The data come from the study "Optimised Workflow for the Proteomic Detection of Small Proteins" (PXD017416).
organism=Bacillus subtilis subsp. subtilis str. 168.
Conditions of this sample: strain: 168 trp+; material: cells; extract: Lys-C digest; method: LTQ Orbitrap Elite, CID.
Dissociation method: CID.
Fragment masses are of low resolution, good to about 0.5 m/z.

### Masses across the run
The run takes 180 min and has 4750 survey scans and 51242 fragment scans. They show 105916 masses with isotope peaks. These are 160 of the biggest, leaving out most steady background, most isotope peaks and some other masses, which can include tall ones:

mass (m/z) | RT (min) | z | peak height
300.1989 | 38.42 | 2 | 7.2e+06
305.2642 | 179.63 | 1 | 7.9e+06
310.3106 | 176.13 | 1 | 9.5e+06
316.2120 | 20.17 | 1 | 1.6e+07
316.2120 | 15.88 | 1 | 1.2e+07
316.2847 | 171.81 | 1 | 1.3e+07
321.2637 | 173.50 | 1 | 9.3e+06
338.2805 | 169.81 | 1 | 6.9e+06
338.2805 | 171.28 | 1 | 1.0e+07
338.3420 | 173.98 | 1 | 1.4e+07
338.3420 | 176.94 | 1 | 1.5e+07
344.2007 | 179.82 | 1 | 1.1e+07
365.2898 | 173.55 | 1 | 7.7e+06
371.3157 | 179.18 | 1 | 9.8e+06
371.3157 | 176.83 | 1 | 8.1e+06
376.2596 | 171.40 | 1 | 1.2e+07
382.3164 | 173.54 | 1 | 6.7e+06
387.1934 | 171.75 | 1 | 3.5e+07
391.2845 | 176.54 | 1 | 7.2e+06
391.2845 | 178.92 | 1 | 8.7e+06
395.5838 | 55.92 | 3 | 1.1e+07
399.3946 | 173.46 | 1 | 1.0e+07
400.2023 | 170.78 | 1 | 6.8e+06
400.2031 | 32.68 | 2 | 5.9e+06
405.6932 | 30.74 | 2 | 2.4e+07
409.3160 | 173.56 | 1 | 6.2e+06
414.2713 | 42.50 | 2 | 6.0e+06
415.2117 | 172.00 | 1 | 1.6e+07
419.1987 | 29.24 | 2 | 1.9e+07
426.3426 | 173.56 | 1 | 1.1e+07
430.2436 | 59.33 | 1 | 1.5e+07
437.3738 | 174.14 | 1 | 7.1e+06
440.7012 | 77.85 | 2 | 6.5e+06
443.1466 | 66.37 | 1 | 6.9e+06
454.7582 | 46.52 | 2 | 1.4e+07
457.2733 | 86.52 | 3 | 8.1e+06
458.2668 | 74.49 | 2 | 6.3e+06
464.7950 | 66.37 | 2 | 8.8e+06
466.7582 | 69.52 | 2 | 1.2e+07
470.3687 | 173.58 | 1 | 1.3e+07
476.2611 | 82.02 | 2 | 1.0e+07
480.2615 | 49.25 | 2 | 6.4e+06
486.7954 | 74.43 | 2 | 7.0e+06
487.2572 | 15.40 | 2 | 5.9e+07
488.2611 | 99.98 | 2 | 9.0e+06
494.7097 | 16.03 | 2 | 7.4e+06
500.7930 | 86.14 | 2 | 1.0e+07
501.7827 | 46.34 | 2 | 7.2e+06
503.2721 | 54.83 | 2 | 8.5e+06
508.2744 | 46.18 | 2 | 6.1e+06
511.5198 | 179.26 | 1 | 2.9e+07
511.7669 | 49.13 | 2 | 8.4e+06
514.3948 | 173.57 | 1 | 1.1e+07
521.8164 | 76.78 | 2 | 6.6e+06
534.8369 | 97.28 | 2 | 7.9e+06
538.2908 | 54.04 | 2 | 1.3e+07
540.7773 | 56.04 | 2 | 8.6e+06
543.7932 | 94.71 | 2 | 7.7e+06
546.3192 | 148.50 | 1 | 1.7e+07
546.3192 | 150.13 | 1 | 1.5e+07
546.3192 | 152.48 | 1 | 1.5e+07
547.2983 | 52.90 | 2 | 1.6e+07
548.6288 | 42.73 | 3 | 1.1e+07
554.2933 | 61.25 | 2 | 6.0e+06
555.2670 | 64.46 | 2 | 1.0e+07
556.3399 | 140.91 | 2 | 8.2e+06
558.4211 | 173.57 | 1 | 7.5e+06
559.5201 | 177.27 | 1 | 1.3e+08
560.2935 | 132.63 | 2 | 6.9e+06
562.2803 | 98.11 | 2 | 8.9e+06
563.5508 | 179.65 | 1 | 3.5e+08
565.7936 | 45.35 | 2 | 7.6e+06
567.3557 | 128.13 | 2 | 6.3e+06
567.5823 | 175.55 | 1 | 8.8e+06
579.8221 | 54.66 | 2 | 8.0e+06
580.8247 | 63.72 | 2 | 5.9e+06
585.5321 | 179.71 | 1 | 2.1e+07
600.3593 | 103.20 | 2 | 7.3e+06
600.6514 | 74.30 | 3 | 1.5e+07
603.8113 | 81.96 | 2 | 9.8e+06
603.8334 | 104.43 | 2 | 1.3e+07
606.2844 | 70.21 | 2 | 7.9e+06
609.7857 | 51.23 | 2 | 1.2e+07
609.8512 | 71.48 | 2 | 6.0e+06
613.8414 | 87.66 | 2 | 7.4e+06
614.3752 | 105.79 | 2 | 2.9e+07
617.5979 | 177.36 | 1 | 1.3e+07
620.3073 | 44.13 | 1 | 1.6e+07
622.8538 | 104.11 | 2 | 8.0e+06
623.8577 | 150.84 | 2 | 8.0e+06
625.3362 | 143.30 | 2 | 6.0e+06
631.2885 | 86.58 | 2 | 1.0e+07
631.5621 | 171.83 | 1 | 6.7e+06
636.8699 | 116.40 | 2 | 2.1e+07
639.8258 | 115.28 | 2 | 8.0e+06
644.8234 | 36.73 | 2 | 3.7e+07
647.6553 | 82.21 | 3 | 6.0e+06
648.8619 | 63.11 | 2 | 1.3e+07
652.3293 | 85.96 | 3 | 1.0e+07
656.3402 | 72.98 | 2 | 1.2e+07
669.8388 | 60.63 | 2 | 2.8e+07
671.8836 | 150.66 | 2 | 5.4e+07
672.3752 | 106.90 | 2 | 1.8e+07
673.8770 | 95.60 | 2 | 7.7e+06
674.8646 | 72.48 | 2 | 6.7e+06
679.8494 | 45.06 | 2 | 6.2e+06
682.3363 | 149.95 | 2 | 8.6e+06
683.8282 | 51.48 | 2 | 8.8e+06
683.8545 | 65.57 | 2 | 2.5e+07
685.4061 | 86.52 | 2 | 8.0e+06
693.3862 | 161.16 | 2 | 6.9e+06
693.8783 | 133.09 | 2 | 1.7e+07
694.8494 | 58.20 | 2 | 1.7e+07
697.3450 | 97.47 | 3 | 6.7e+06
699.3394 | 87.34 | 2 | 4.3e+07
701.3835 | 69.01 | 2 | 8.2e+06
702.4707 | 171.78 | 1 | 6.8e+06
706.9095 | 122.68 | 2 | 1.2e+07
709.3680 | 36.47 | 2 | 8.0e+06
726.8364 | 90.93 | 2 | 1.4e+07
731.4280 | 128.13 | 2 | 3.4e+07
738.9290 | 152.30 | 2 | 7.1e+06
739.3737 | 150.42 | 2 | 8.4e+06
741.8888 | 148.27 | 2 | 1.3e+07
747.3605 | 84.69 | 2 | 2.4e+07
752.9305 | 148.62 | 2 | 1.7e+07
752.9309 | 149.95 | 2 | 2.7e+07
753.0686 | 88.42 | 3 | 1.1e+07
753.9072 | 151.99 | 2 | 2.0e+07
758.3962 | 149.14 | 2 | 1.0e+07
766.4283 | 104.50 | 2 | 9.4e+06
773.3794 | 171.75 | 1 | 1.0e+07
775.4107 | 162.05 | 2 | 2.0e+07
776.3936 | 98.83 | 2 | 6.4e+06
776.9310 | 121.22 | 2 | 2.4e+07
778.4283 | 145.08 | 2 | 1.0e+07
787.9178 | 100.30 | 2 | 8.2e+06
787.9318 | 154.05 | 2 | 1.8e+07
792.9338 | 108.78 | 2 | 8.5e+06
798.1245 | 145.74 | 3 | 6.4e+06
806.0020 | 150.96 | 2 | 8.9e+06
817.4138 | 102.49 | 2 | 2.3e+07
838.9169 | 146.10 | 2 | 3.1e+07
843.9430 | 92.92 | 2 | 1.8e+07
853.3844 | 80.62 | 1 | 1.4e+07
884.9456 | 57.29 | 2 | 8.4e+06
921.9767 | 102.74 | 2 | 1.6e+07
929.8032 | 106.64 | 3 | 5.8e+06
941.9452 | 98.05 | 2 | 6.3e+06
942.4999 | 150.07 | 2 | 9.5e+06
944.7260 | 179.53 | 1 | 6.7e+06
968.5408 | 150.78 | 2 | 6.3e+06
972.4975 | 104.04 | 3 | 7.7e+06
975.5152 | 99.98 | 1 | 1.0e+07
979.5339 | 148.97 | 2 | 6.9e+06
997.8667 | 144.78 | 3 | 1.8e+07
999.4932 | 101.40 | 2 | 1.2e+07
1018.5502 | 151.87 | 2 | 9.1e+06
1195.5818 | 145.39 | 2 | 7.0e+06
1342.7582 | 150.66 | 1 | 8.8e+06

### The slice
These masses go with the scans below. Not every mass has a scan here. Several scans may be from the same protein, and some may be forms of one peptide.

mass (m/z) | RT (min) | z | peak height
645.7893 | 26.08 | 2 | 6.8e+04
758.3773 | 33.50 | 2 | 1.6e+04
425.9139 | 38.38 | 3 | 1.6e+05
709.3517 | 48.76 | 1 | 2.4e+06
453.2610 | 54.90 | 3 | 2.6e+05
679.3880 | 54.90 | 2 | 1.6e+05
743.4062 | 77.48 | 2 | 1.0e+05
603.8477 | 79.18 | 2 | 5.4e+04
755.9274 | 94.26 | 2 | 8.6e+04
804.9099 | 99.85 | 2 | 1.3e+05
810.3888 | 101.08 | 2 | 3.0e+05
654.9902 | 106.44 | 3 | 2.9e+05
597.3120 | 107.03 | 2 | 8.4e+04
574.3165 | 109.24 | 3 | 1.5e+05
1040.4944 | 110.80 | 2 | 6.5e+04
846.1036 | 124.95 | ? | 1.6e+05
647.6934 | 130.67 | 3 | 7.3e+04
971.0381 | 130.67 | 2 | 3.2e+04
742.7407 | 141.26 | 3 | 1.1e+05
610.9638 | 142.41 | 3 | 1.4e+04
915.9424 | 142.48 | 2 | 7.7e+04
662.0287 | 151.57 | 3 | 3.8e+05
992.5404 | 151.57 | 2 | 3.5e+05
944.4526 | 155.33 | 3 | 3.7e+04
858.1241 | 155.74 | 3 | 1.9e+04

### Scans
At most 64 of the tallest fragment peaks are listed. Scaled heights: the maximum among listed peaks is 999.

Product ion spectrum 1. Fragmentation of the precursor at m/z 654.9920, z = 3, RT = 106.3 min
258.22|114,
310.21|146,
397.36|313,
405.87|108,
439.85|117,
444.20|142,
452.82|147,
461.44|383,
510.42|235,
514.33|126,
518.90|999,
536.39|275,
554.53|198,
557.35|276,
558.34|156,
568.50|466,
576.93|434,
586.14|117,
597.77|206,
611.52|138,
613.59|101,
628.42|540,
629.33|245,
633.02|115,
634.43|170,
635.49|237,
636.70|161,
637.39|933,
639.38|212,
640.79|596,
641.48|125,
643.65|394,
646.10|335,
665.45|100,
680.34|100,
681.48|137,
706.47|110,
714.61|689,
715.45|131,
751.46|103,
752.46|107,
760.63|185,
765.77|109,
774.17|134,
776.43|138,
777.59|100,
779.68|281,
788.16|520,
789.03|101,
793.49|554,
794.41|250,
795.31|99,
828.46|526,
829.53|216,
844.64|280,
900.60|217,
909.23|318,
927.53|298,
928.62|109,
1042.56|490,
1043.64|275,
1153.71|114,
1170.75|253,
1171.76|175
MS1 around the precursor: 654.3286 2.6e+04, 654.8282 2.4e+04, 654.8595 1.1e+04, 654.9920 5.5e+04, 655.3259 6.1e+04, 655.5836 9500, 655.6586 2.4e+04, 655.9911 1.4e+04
Sequence: [+43.0058]-ERDLVHQDVYEFLEK
How sure: 75%
Other candidates: -
Source protein: Carboxylesterase (est, O32232), if the peptide is right
Peak labels: 258.22 [y2-H2O]; 397.36 [b6^2]; 444.20 [b3]; 461.44 [b7^2]; 518.90 [b8^2]; 536.39 [y4]; 557.35 [b4]; 568.50 [b9^2]; 586.14 [y9^2]; 628.42 [a5]; 639.38 [b5-NH3]; 665.45 [y5]; 714.61 [b11^2]; 760.63 [y12^2]; 776.43 [b6-NH3]; 788.16 [b12^2]; 793.49 [b6]; 794.41 [b6 M+1]; 828.46 [y6]; 829.53 [y6 M+1]; 844.64 [b13^2]; 909.23 [b14^2]; 927.53 [y7]; 928.62 [y7 M+1]; 1042.56 [y8]; 1043.64 [y8 M+1]; 1170.75 [y9]; 1171.76 [y9 M+1]

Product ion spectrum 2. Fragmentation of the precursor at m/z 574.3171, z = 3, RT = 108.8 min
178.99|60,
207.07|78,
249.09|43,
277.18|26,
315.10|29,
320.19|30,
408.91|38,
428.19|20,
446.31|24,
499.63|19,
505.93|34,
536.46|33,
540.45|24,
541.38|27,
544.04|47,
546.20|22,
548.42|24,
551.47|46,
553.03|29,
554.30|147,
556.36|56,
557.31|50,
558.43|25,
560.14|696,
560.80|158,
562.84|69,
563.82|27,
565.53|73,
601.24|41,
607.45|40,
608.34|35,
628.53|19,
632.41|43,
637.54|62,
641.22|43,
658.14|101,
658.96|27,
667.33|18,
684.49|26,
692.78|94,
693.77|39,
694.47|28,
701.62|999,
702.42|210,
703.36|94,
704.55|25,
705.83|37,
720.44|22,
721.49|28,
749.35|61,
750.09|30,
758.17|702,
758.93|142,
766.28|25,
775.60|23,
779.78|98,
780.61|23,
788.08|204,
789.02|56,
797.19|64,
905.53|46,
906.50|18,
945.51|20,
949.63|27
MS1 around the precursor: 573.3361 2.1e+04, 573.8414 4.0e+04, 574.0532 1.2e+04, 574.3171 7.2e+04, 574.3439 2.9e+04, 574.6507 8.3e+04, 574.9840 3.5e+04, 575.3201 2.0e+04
Sequence: [+43.0058]-YLSNVRELASRLEK
How sure: 85%
Other candidates: -
Source protein: Probable nitrate reductase molybdenum cofactor assembly chaperone NarJ (narJ, P42178)
Peak labels: 178.99 [a1]; 207.07 [b1]; 320.19 [b2]; 408.91 [y7^2]; 551.47 [y9^2]; 632.41 [y5]; 658.14 [y11^2 or b11-H2O^2]; 692.78 [y12-H2O^2 or y12-NH3^2]; 701.62 [y12^2]; 758.17 [y13^2]; 788.08 [b13^2]; 905.53 [b7]; 906.50 [b7 M+1]; 945.51 [y8]

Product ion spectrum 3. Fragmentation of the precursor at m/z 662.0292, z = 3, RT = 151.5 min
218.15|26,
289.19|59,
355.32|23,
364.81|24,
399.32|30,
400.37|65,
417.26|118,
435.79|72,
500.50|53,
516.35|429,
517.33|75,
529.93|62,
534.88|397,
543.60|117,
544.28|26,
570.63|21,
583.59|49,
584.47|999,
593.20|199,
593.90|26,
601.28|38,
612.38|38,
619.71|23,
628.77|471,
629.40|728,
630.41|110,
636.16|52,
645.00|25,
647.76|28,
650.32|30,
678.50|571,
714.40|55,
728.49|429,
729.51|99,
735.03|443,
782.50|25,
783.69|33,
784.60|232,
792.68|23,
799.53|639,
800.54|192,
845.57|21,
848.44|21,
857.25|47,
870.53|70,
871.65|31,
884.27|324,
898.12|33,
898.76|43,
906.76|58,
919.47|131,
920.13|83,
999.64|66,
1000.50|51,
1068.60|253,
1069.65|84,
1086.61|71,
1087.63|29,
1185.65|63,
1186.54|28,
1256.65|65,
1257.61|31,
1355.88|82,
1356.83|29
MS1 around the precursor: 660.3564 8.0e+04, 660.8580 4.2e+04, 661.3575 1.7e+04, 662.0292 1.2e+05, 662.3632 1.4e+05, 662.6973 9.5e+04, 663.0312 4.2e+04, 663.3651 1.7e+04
Sequence: [+43.0058]-EVEEALRESVAVIVQAAK
How sure: 85%
Other candidates: -
Source protein: Cell shape-determining protein Mbl (mbl, P39751)
Peak labels: 218.15 [y2]; 289.19 [y3]; 364.81 [y7^2]; 399.32 [y4-H2O]; 417.26 [y4]; 435.79 [b7^2]; 516.35 [y5]; 517.33 [y5 M+1]; 534.88 [b9-H2O^2]; 543.60 [b9^2]; 584.47 [b10-H2O^2]; 593.20 [b10^2]; 601.28 [b5]; 612.38 [y6-NH3]; 628.77 [b11^2]; 629.40 [y6]; 630.41 [y6 M+1]; 678.50 [b12^2]; 714.40 [b6]; 728.49 [y7]; 729.51 [y7 M+1]; 735.03 [b13^2]; 782.50 [y8-NH3]; 784.60 [b14^2]; 792.68 [y15^2]; 799.53 [y8]; 800.54 [y8 M+1]; 857.25 [y16^2]; 870.53 [b7]; 871.65 [b7 M+1]; 884.27 [b16^2]; 906.76 [y17^2]; 919.47 [b17^2]; 999.64 [b8]; 1000.50 [b8 M+1]; 1068.60 [b9-H2O]; 1069.65 [b9-H2O M+1]; 1086.61 [b9]; 1087.63 [b9 M+1]; 1185.65 [b10]; 1186.54 [b10 M+1]; 1256.65 [b11]; 1257.61 [b11 M+1]; 1355.88 [b12]; 1356.83 [b12 M+1]

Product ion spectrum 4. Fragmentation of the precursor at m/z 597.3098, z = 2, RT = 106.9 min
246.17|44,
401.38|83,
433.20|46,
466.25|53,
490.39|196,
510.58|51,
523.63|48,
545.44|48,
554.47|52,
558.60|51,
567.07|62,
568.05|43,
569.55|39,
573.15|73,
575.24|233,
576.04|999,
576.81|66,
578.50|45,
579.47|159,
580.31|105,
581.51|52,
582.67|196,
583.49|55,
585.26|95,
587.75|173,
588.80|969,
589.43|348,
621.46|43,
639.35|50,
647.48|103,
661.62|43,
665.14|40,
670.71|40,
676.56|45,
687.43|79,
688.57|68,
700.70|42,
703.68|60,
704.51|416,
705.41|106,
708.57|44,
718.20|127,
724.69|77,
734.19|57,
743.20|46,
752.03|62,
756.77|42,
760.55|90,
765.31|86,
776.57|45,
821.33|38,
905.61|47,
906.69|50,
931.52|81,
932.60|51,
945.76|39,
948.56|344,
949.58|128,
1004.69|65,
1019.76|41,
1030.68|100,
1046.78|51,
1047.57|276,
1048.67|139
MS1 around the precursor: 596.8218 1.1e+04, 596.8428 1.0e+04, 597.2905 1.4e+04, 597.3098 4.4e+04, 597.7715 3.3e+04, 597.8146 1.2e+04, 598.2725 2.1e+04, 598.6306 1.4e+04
Sequence: [+43.0058]-LREMMPFVK
How sure: 65%
Other candidates: -
Source protein: Ketol-acid reductoisomerase (NADP(+)) (ilvC, P37253), if the peptide is right
Peak labels: 246.17 [y2]; 401.38 [b6^2]; 490.39 [y4]; 588.80 [parent-H2O^2]; 621.46 [y5]; 687.43 [b5-NH3]; 704.51 [b5]; 705.41 [b5 M+1]; 931.52 [b7-NH3]; 932.60 [b7-NH3 M+1]; 948.56 [b7]; 949.58 [b7 M+1]; 1030.68 [b8-NH3]; 1047.57 [b8]; 1048.67 [b8 M+1]

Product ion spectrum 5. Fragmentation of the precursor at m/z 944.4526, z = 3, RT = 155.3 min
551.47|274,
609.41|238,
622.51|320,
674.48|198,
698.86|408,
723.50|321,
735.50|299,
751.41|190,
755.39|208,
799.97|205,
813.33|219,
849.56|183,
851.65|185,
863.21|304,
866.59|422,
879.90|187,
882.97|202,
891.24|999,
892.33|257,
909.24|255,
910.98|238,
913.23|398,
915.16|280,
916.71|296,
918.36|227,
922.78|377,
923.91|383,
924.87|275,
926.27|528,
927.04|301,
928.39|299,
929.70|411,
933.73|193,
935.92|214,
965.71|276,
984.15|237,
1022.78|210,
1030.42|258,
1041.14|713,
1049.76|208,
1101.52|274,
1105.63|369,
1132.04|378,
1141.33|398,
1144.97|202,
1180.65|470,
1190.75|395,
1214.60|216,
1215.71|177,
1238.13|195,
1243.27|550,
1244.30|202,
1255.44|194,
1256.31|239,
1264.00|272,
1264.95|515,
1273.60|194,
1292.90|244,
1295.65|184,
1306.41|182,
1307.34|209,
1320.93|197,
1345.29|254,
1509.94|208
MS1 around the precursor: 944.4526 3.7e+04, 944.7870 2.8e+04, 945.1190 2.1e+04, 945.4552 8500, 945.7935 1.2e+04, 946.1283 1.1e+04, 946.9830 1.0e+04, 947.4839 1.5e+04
Sequence: [+43.0058]-VPVLVAENPMDC[+57.0215]VAIGTGVMLDNMDK
How sure: 35%
Other candidates: -
Source protein: Cell shape-determining protein Mbl (mbl, P39751), if the peptide is right
Peak labels: 551.47 [b5]; 622.51 [b6 or y5]; 735.50 [y6]; 849.56 [y7-NH3]; 866.59 [y7]; 965.71 [y8]; 1041.14 [y19^2]; 1105.63 [y20^2 or b21^2]; 1141.33 [y21^2]; 1180.65 [y11]; 1190.75 [y22^2 or b11-H2O]; 1345.29 [y25^2]

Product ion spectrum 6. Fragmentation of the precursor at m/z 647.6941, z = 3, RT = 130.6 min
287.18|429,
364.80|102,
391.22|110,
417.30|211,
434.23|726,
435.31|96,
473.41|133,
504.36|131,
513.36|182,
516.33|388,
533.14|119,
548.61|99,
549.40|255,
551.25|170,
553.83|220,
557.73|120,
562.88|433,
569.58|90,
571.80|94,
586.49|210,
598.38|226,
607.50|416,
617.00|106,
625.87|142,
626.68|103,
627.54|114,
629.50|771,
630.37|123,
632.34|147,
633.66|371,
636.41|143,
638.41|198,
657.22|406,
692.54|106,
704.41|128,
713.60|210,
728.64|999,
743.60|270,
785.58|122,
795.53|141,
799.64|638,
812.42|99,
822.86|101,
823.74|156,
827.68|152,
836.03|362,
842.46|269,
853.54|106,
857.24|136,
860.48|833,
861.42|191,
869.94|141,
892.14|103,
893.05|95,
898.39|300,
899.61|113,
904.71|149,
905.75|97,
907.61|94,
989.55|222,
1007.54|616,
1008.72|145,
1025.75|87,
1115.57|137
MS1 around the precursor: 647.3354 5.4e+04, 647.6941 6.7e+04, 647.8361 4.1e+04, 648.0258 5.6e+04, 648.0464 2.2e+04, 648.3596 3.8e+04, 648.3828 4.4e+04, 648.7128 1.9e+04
Relative to scan 3, the neutral mass is about 43.01 Da lighter. Recurring here: that scan's y4, y5, y6, y7, y7^2, y8 and y16^2. Shifted by that mass, divided by the ion's charge: scan 3's b11^2 to 607.50, b12^2 to 657.22, b13^2 to 713.60.
Sequence: EVEEALRESVAVIVQAAK
How sure: 99%
Other candidates: -
Source protein: Cell shape-determining protein Mbl (mbl, P39751)
Peak labels: 364.80 [y7^2]; 417.30 [y4]; 516.33 [y5]; 562.88 [b10-H2O^2]; 571.80 [b10^2 or y16^3]; 607.50 [b11^2]; 629.50 [y6]; 630.37 [y6 M+1]; 657.22 [b12^2]; 692.54 [y13^2]; 713.60 [b13^2]; 728.64 [y7]; 799.64 [y8]; 857.24 [y16^2]; 898.39 [b17^2 or y9]

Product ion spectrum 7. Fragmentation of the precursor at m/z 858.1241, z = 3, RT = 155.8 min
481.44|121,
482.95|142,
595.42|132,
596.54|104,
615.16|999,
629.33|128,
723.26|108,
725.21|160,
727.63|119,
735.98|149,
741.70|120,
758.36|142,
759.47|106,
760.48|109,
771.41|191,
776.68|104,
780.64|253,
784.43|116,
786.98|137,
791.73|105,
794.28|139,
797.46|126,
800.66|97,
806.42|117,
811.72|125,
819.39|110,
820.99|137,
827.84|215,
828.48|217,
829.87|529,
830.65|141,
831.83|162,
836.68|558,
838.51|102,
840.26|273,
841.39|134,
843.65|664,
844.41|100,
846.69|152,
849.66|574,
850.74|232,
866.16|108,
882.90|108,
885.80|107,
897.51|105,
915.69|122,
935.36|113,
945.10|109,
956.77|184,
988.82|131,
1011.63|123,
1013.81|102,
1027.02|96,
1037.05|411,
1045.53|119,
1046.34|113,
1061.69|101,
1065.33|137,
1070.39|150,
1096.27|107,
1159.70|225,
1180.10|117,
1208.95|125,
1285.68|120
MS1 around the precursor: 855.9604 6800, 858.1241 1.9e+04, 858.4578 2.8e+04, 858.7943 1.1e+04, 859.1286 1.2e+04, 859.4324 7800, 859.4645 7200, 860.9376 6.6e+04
Sequence: unidentified

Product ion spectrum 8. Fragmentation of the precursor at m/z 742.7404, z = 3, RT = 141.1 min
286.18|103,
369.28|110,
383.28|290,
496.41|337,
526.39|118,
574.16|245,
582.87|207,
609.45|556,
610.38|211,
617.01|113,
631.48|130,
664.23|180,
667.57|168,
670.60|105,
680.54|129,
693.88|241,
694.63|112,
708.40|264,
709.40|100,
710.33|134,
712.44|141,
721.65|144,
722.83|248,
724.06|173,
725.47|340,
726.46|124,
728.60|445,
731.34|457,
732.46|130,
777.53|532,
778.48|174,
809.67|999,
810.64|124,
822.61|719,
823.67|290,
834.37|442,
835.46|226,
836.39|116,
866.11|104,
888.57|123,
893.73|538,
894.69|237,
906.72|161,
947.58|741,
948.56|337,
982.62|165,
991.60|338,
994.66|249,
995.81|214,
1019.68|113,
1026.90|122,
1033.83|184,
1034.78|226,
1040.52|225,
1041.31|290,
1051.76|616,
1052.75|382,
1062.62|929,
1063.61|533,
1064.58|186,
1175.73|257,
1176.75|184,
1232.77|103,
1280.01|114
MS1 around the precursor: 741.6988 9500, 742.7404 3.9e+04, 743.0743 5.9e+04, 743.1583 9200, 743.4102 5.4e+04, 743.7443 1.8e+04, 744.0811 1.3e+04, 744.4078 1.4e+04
Sequence: [+43.0058]-MFARDIGIDLGTANVLIHVK
How sure: 85%
Other candidates: -
Source protein: Cell shape-determining protein Mbl (mbl, P39751)
Peak labels: 383.28 [y3]; 496.41 [y4]; 526.39 [y10^2]; 582.87 [y11^2]; 609.45 [y5]; 610.38 [y5 M+1]; 617.01 [b11^2]; 631.48 [y12-H2O^2]; 664.23 [b5]; 667.57 [b12^2]; 693.88 [b13-H2O^2]; 725.47 [y14^2]; 777.53 [b6]; 778.48 [b6 M+1]; 809.67 [b15^2]; 822.61 [y7]; 823.67 [y7 M+1]; 834.37 [b7]; 835.46 [b7 M+1]; 866.11 [b16^2]; 893.73 [y8]; 894.69 [y8 M+1]; 947.58 [b8]; 948.56 [b8 M+1]; 994.66 [y9]; 1026.90 [y19^2]; 1040.52 [b19^2]; 1051.76 [y10]; 1052.75 [y10 M+1]; 1062.62 [b9]; 1063.61 [b9 M+1]; 1175.73 [b10]; 1176.75 [b10 M+1]; 1232.77 [b11]

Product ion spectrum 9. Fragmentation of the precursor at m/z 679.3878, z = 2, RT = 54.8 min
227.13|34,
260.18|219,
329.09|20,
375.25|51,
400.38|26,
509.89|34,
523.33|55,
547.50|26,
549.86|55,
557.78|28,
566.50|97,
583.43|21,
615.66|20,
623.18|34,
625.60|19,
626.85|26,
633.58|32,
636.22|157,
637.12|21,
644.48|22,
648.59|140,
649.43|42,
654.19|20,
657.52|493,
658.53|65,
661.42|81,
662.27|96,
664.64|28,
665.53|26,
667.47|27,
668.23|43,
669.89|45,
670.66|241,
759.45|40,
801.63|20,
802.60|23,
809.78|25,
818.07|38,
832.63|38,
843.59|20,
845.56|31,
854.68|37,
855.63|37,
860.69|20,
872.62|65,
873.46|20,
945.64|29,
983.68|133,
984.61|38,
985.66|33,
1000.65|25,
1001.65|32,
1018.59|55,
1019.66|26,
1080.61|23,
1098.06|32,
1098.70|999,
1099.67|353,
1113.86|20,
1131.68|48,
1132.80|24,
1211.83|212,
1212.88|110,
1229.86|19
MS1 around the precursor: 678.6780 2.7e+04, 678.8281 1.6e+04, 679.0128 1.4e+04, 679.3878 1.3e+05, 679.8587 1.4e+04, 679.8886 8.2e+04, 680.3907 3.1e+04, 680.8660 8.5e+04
Sequence: LLIGERTAEDIK
How sure: 99%
Other candidates: -
Source protein: Cell shape-determining protein Mbl (mbl, P39751)
Peak labels: 227.13 [b2]; 260.18 [y2]; 375.25 [y3]; 509.89 [y9^2]; 566.50 [y10^2]; 670.66 [parent-H2O^2]; 832.63 [y7]; 854.68 [b8]; 983.68 [b9]; 984.61 [b9 M+1]; 1000.65 [y9-H2O]; 1001.65 [y9-NH3]; 1018.59 [y9]; 1019.66 [y9 M+1]; 1080.61 [b10-H2O]; 1098.70 [b10]; 1099.67 [b10 M+1]; 1131.68 [y10]; 1132.80 [y10 M+1]; 1211.83 [b11]; 1212.88 [b11 M+1]

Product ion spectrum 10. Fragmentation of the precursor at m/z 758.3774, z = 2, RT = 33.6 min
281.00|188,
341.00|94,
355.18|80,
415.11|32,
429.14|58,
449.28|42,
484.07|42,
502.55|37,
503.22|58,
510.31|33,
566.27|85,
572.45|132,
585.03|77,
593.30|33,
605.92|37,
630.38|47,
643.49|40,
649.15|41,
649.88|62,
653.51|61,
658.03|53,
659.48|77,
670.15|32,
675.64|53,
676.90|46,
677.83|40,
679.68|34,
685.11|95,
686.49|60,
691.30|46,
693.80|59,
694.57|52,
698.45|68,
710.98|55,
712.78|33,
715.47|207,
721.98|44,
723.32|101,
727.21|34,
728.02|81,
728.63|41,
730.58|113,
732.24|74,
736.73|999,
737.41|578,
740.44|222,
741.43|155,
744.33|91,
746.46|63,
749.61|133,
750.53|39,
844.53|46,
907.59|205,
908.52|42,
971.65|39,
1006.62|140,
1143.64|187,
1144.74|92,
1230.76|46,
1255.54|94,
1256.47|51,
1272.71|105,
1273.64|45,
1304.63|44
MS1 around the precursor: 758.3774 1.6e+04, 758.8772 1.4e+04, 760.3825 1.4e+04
Sequence: none found

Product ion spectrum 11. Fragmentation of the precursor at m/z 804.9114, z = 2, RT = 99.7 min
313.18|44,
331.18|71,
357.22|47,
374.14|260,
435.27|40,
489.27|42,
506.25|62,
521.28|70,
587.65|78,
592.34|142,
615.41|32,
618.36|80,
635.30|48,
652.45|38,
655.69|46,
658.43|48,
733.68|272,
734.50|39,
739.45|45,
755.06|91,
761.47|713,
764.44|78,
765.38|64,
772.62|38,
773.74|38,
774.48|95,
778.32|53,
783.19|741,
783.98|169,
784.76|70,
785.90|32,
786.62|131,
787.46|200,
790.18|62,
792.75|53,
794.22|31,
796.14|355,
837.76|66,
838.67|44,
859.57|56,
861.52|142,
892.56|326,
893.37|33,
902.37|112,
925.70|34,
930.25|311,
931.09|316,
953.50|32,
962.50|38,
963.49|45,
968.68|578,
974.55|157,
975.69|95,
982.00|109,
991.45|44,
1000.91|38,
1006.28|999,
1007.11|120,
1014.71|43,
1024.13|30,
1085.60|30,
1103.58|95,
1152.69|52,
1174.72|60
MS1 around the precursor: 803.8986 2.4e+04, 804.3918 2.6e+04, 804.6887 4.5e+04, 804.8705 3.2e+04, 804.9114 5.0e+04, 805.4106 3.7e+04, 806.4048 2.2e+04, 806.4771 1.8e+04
Sequence: [+43.0058]-VYEAEIKDELTAGK
How sure: 35%
Other candidates: -
Source protein: Ketol-acid reductoisomerase (NADP(+)) (ilvC, P37253), if the peptide is right
Peak labels: 435.27 [b3]; 489.27 [y5]; 506.25 [b4]; 618.36 [y6]; 635.30 [b5]; 652.45 [y12^2]; 796.14 [parent-H2O^2]; 861.52 [y8]; 963.49 [a8]; 974.55 [y9]; 975.69 [y9 M+1]; 991.45 [b8]; 1085.60 [y10-H2O]; 1103.58 [y10]; 1174.72 [y11]

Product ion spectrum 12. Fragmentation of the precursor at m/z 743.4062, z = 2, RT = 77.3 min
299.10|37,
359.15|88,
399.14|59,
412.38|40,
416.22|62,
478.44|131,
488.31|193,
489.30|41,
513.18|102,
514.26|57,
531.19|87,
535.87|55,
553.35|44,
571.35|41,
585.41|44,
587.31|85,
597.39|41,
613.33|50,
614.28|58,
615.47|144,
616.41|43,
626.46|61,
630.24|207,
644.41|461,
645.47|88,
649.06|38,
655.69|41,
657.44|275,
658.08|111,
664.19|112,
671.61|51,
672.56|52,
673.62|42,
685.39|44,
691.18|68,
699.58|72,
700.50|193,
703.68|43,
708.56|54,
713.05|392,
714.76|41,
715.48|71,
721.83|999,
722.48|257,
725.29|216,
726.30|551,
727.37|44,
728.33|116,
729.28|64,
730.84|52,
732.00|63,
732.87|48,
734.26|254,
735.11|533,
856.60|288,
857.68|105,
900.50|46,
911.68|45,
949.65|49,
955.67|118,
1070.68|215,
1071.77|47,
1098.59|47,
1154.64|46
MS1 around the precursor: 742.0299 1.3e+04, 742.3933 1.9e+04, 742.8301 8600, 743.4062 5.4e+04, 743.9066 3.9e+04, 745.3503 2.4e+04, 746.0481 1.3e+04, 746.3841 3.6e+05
Sequence: [+43.0058]-ESGVDVIVGVRQGK
How sure: 85%
Other candidates: -
Source protein: Ketol-acid reductoisomerase (NADP(+)) (ilvC, P37253)
Peak labels: 299.10 [b3-H2O]; 416.22 [b4]; 478.44 [y9^2]; 488.31 [y4]; 489.30 [y4 M+1]; 513.18 [b5-H2O]; 531.19 [b5]; 535.87 [y10^2]; 585.41 [y11^2]; 587.31 [y5]; 626.46 [y6-H2O]; 630.24 [b6]; 644.41 [y6]; 645.47 [y6 M+1]; 657.44 [y13^2]; 725.29 [b7-H2O]; 734.26 [parent-H2O^2]; 856.60 [y8]; 857.68 [y8 M+1]; 955.67 [y9]; 1070.68 [y10]; 1071.77 [y10 M+1]; 1154.64 [b11]

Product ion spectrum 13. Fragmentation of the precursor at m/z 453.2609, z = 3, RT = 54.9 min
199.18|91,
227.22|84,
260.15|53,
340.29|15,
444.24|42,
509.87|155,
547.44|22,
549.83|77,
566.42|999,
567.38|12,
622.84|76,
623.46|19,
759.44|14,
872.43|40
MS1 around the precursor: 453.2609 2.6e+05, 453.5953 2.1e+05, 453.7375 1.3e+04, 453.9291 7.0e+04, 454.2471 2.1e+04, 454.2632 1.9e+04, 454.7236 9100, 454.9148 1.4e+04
The same neutral mass as scan 9, in a different charge state and at about the same time. Recurring here: scan 9's b2, y2, y9^2 and y10^2.
Sequence: LLIGERTAEDIK
How sure: 90%
Other candidates: -
Source protein: Cell shape-determining protein Mbl (mbl, P39751)
Peak labels: 199.18 [a2]; 227.22 [b2]; 260.15 [y2]; 340.29 [b3]; 509.87 [y9^2]; 549.83 [b10^2]; 566.42 [y10^2]; 622.84 [y11^2]

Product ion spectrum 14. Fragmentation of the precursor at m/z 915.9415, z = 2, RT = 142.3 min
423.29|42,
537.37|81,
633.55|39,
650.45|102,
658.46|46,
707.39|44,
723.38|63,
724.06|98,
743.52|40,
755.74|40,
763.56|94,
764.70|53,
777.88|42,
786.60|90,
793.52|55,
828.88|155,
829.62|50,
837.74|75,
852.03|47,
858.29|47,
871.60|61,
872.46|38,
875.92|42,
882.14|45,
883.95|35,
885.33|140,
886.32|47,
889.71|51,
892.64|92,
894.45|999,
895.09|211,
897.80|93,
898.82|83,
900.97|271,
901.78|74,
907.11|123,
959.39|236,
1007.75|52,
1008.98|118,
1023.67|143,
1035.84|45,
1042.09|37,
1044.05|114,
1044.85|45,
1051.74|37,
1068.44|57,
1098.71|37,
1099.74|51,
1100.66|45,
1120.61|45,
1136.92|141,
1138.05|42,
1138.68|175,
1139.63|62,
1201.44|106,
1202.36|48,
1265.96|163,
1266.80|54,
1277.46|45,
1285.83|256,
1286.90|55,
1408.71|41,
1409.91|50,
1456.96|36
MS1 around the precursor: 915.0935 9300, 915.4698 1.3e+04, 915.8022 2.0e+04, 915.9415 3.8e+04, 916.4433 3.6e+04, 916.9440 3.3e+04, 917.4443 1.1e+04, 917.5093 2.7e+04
Sequence: [+43.0058]-MAGDKFDMEILNYIK
How sure: 90%
Other candidates: -
Source protein: Cell shape-determining protein Mbl (mbl, P39751)
Peak labels: 423.29 [y3]; 537.37 [y4]; 650.45 [y5]; 763.56 [y6]; 764.70 [y6 M+1]; 786.60 [b13^2]; 793.52 [y13^2]; 828.88 [y14^2]; 892.64 [y7]; 907.11 [parent-H2O^2]; 1023.67 [y8]; 1068.44 [b9]; 1120.61 [y9-H2O]; 1138.68 [y9]; 1139.63 [y9 M+1]; 1285.83 [y10]; 1286.90 [y10 M+1]; 1408.71 [b12]

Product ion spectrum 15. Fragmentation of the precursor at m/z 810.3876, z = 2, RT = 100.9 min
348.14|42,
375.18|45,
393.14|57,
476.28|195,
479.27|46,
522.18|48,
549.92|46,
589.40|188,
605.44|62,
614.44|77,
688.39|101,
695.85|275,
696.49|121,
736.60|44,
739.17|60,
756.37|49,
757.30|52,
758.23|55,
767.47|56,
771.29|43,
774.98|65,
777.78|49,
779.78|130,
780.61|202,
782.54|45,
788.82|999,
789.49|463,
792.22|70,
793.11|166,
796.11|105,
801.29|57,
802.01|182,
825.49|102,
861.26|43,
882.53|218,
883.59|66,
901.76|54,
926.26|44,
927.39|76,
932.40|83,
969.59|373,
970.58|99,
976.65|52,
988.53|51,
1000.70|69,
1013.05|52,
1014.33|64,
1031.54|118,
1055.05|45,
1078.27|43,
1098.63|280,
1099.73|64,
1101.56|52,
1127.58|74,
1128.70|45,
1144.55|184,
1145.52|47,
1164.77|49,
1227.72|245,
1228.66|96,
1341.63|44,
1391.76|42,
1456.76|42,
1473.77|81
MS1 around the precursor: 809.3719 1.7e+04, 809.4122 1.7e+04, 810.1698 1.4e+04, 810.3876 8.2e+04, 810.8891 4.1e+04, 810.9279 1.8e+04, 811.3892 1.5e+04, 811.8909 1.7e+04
Sequence: [+43.0058]-WYEESGHVITLDK
How sure: 80%
Other candidates: -
Source protein: Carboxylesterase (est, O32232), if the peptide is right
Peak labels: 393.14 [b2]; 476.28 [y4]; 522.18 [b3]; 549.92 [y10^2]; 589.40 [y5]; 688.39 [y6]; 695.85 [y12^2]; 825.49 [y7]; 882.53 [y8]; 883.59 [y8 M+1]; 932.40 [b7]; 969.59 [y9]; 970.58 [y9 M+1]; 1031.54 [b8]; 1098.63 [y10]; 1099.73 [y10 M+1]; 1144.55 [b9]; 1145.52 [b9 M+1]; 1227.72 [y11]; 1228.66 [y11 M+1]; 1473.77 [b12]

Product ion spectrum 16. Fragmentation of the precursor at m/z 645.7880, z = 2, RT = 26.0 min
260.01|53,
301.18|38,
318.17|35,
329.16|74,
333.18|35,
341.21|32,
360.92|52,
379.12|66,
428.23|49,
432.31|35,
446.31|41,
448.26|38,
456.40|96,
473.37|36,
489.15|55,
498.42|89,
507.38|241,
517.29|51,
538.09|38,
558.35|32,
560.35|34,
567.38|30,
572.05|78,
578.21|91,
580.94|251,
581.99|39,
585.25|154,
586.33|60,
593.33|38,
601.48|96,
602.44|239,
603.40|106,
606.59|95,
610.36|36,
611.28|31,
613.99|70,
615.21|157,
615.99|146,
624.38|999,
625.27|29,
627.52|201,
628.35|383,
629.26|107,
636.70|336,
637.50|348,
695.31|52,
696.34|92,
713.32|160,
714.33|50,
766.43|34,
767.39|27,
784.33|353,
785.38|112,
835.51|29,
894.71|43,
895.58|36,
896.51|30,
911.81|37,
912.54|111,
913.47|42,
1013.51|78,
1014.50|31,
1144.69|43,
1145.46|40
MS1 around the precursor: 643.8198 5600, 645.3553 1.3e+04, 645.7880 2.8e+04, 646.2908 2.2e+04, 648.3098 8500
Sequence: [+43.0058]-SFTQAQEDGHK
How sure: 90%
Other candidates: -
Source protein: Ketol-acid reductoisomerase (NADP(+)) (ilvC, P37253)
Peak labels: 260.01 [b2-H2O]; 341.21 [y3]; 379.12 [b3]; 456.40 [y4]; 489.15 [b4-H2O]; 498.42 [y9-H2O^2]; 507.38 [b4 or y9^2]; 560.35 [b5-H2O]; 567.38 [y5-H2O]; 578.21 [b5]; 580.94 [y10^2]; 585.25 [y5]; 586.33 [y5 M+1]; 636.70 [parent-H2O^2]; 695.31 [y6-H2O]; 696.34 [y6-NH3]; 713.32 [y6]; 714.33 [y6 M+1]; 766.43 [y7-H2O]; 784.33 [y7]; 785.38 [y7 M+1]; 835.51 [b7]; 912.54 [y8]; 913.47 [y8 M+1]; 1013.51 [y9]; 1014.50 [y9 M+1]

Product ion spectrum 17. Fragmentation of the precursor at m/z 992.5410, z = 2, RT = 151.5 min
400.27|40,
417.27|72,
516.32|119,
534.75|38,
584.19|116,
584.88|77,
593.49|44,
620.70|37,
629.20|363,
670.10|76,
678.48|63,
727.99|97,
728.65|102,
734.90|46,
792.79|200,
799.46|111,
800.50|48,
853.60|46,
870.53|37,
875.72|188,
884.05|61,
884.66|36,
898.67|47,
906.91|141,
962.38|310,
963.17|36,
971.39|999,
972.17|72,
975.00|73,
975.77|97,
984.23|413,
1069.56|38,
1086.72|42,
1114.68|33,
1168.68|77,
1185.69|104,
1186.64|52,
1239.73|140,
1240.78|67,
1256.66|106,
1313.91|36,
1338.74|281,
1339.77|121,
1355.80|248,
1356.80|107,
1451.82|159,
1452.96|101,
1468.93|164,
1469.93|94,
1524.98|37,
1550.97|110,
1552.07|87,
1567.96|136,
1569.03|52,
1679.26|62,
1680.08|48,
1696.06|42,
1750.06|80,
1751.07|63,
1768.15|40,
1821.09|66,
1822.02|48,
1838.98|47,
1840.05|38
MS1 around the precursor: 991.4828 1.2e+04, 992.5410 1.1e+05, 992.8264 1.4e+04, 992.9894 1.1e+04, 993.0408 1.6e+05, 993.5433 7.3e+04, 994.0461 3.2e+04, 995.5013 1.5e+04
Same neutral mass as scan 3, at another charge and at about the same time. The peaks in common include scan 3's b11, b12, y4, y5, y7, y8, y15^2 and y17^2.
Sequence: [+43.0058]-EVEEALRESVAVIVQAAK
How sure: 85%
Other candidates: -
Source protein: Cell shape-determining protein Mbl (mbl, P39751)
Peak labels: 400.27 [y4-NH3]; 417.27 [y4]; 516.32 [y5]; 629.20 [y6 or b11^2]; 727.99 [y14^2]; 728.65 [y7]; 792.79 [y15^2]; 799.46 [y8]; 800.50 [y8 M+1]; 853.60 [b7-NH3]; 870.53 [b7]; 898.67 [y9]; 906.91 [y17^2]; 971.39 [a8]; 1069.56 [b9-NH3]; 1086.72 [b9]; 1114.68 [y11]; 1168.68 [b10-NH3]; 1185.69 [b10]; 1186.64 [b10 M+1]; 1239.73 [b11-NH3]; 1240.78 [b11-NH3 M+1]; 1256.66 [b11]; 1338.74 [b12-NH3]; 1339.77 [b12-NH3 M+1]; 1355.80 [b12]; 1356.80 [b12 M+1]; 1451.82 [b13-NH3]; 1452.96 [b13-NH3 M+1]; 1468.93 [b13]; 1469.93 [b13 M+1]; 1550.97 [b14-NH3]; 1552.07 [b14-NH3 M+1]; 1567.96 [b14]; 1569.03 [b14 M+1]; 1750.06 [b16-NH3]; 1751.07 [b16-NH3 M+1]; 1821.09 [b17-NH3]; 1822.02 [b17-NH3 M+1]

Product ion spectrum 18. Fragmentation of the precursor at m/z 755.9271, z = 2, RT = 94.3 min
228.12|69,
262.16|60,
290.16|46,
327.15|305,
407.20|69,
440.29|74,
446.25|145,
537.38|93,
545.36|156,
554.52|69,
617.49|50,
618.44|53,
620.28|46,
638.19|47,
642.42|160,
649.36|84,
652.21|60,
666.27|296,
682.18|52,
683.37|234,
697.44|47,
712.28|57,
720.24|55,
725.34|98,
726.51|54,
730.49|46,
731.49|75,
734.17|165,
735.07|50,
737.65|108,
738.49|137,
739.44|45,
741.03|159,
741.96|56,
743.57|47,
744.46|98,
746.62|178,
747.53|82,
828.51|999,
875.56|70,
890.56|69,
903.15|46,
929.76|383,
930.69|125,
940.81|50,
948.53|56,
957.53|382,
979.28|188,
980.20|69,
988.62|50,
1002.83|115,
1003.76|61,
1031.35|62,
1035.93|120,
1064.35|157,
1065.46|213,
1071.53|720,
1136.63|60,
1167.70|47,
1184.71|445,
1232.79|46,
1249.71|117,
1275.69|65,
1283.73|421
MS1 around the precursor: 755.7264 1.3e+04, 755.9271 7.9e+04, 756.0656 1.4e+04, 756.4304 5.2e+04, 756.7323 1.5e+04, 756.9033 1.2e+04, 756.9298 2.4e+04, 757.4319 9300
Sequence: [+57.0215]-GIVLNEPSVVALDK
How sure: 45%
Other candidates: -
Source protein: Cell shape-determining protein Mbl (mbl, P39751), if the peptide is right
Peak labels: 228.12 [b2]; 262.16 [y2]; 327.15 [b3]; 440.29 [b4]; 446.25 [y4]; 537.38 [b5-NH3]; 545.36 [y5]; 642.42 [y12^2]; 666.27 [b6-NH3]; 683.37 [b6]; 731.49 [y7]; 828.51 [y8]; 948.53 [b9-H2O]; 957.53 [y9]; 1065.46 [b10]; 1071.53 [y10]; 1136.63 [b11]; 1167.70 [y11-NH3]; 1184.71 [y11]; 1232.79 [b12-NH3]; 1249.71 [b12]; 1283.73 [y12]

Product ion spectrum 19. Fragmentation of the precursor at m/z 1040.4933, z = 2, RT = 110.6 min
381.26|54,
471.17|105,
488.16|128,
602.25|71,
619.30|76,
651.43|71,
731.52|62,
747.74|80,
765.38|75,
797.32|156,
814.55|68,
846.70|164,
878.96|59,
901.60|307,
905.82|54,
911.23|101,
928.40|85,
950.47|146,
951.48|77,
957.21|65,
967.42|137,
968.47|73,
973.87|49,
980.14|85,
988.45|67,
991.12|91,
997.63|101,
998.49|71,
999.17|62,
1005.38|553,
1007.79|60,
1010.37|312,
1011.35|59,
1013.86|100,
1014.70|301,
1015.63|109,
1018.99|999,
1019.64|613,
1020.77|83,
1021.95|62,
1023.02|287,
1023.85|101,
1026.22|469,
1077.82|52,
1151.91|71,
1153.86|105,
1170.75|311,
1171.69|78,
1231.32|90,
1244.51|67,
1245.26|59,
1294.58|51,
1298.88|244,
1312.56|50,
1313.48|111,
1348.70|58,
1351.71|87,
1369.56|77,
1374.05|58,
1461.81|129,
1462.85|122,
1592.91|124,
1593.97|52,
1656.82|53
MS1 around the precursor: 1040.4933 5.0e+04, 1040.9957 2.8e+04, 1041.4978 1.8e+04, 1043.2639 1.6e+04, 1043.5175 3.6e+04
Sequence: [+43.0058]-SEEVMYQGVLSYARNYK
How sure: 80%
Other candidates: -
Source protein: Carboxylesterase (est, O32232), if the peptide is right
Peak labels: 488.16 [b4]; 619.30 [b5]; 651.43 [y5]; 731.52 [y12^2]; 765.38 [b6-NH3]; 797.32 [y13^2 or y6-NH3]; 814.55 [y6]; 846.70 [y14^2]; 901.60 [y7]; 911.23 [y15^2]; 950.47 [b8-NH3]; 951.48 [b8-NH3 M+1]; 967.42 [b8]; 968.47 [b8 M+1]; 997.63 [y8-NH3]; 998.49 [y8-NH3 M+1]; 1014.70 [y8]; 1015.63 [y8 M+1]; 1170.75 [y10]; 1171.69 [y10 M+1]; 1298.88 [y11]; 1461.81 [y12]; 1462.85 [y12 M+1]; 1592.91 [y13]; 1593.97 [y13 M+1]; 1656.82 [b14]

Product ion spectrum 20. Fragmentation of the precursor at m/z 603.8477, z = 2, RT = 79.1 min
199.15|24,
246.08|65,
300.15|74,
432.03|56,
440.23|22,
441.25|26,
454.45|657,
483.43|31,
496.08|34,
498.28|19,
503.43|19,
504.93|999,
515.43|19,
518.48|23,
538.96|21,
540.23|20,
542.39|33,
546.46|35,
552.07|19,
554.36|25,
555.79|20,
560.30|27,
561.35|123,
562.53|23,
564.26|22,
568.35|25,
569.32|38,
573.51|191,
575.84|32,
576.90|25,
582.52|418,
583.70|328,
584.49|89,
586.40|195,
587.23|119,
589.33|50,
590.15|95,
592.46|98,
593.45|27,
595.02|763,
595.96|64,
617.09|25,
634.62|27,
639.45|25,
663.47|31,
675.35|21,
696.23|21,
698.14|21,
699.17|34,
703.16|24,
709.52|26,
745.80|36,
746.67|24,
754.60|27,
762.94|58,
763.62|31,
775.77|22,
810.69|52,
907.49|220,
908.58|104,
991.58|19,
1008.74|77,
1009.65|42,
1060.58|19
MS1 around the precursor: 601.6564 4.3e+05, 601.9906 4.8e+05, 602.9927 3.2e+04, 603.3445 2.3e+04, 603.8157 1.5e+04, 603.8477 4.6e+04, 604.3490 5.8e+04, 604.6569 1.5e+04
Sequence: VVTPK[+43.0058]PFTFK
How sure: 85%
Other candidates: -
Source protein: Carboxylesterase (est, O32232)
Peak labels: 199.15 [b2]; 300.15 [b3]; 454.45 [y7^2]; 504.93 [y8^2]; 542.39 [y4]; 568.35 [b5]; 595.02 [parent-H2O^2]; 639.45 [y5]; 907.49 [y7]; 908.58 [y7 M+1]; 1008.74 [y8]; 1009.65 [y8 M+1]; 1060.58 [b9]

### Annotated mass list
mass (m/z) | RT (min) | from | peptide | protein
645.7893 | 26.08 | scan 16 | [+43.0058]-SFTQAQEDGHK | ilvC
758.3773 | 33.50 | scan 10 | unknown | -
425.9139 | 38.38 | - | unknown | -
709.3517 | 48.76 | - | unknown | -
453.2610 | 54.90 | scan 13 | LLIGERTAEDIK | mbl
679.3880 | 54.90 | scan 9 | LLIGERTAEDIK | mbl
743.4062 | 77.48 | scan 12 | [+43.0058]-ESGVDVIVGVRQGK | ilvC
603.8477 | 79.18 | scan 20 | VVTPK[+43.0058]PFTFK | est
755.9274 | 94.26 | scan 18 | [+57.0215]-GIVLNEPSVVALDK (only a guess) | mbl, if the peptide is right
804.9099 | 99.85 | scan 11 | [+43.0058]-VYEAEIKDELTAGK (only a guess) | ilvC, if the peptide is right
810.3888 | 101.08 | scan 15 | [+43.0058]-WYEESGHVITLDK (uncertain) | est, if the peptide is right
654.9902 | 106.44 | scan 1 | [+43.0058]-ERDLVHQDVYEFLEK (uncertain) | est, if the peptide is right
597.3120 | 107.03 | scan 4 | [+43.0058]-LREMMPFVK (uncertain) | ilvC, if the peptide is right
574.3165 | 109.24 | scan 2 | [+43.0058]-YLSNVRELASRLEK | narJ
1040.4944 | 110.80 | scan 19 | [+43.0058]-SEEVMYQGVLSYARNYK (uncertain) | est, if the peptide is right
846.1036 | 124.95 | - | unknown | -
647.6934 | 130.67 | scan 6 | EVEEALRESVAVIVQAAK | mbl
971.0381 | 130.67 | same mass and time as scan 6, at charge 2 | EVEEALRESVAVIVQAAK | mbl
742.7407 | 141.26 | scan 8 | [+43.0058]-MFARDIGIDLGTANVLIHVK | mbl
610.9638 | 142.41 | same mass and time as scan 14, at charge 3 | [+43.0058]-MAGDKFDMEILNYIK | mbl
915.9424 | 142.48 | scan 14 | [+43.0058]-MAGDKFDMEILNYIK | mbl
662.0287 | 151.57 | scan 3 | [+43.0058]-EVEEALRESVAVIVQAAK | mbl
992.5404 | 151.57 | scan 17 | [+43.0058]-EVEEALRESVAVIVQAAK | mbl
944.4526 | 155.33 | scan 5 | [+43.0058]-VPVLVAENPMDC[+57.0215]VAIGTGVMLDNMDK (only a guess) | mbl, if the peptide is right
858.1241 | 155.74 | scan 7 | unknown | -

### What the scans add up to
- Scans 3, 6, 8, 9, 13, 14 and 17: 4 peptides of Cell shape-determining protein Mbl (mbl, P39751). These scans cover residues 1-20, 177-191, 196-207 and 243-260 of its 333 residues. Scans 5 and 18 may belong here too.
- Scans 12 and 16: 2 peptides of Ketol-acid reductoisomerase (NADP(+)) (ilvC, P37253). These scans cover residues 38-62 of its 342 residues. Scans 4 and 11 may belong here too.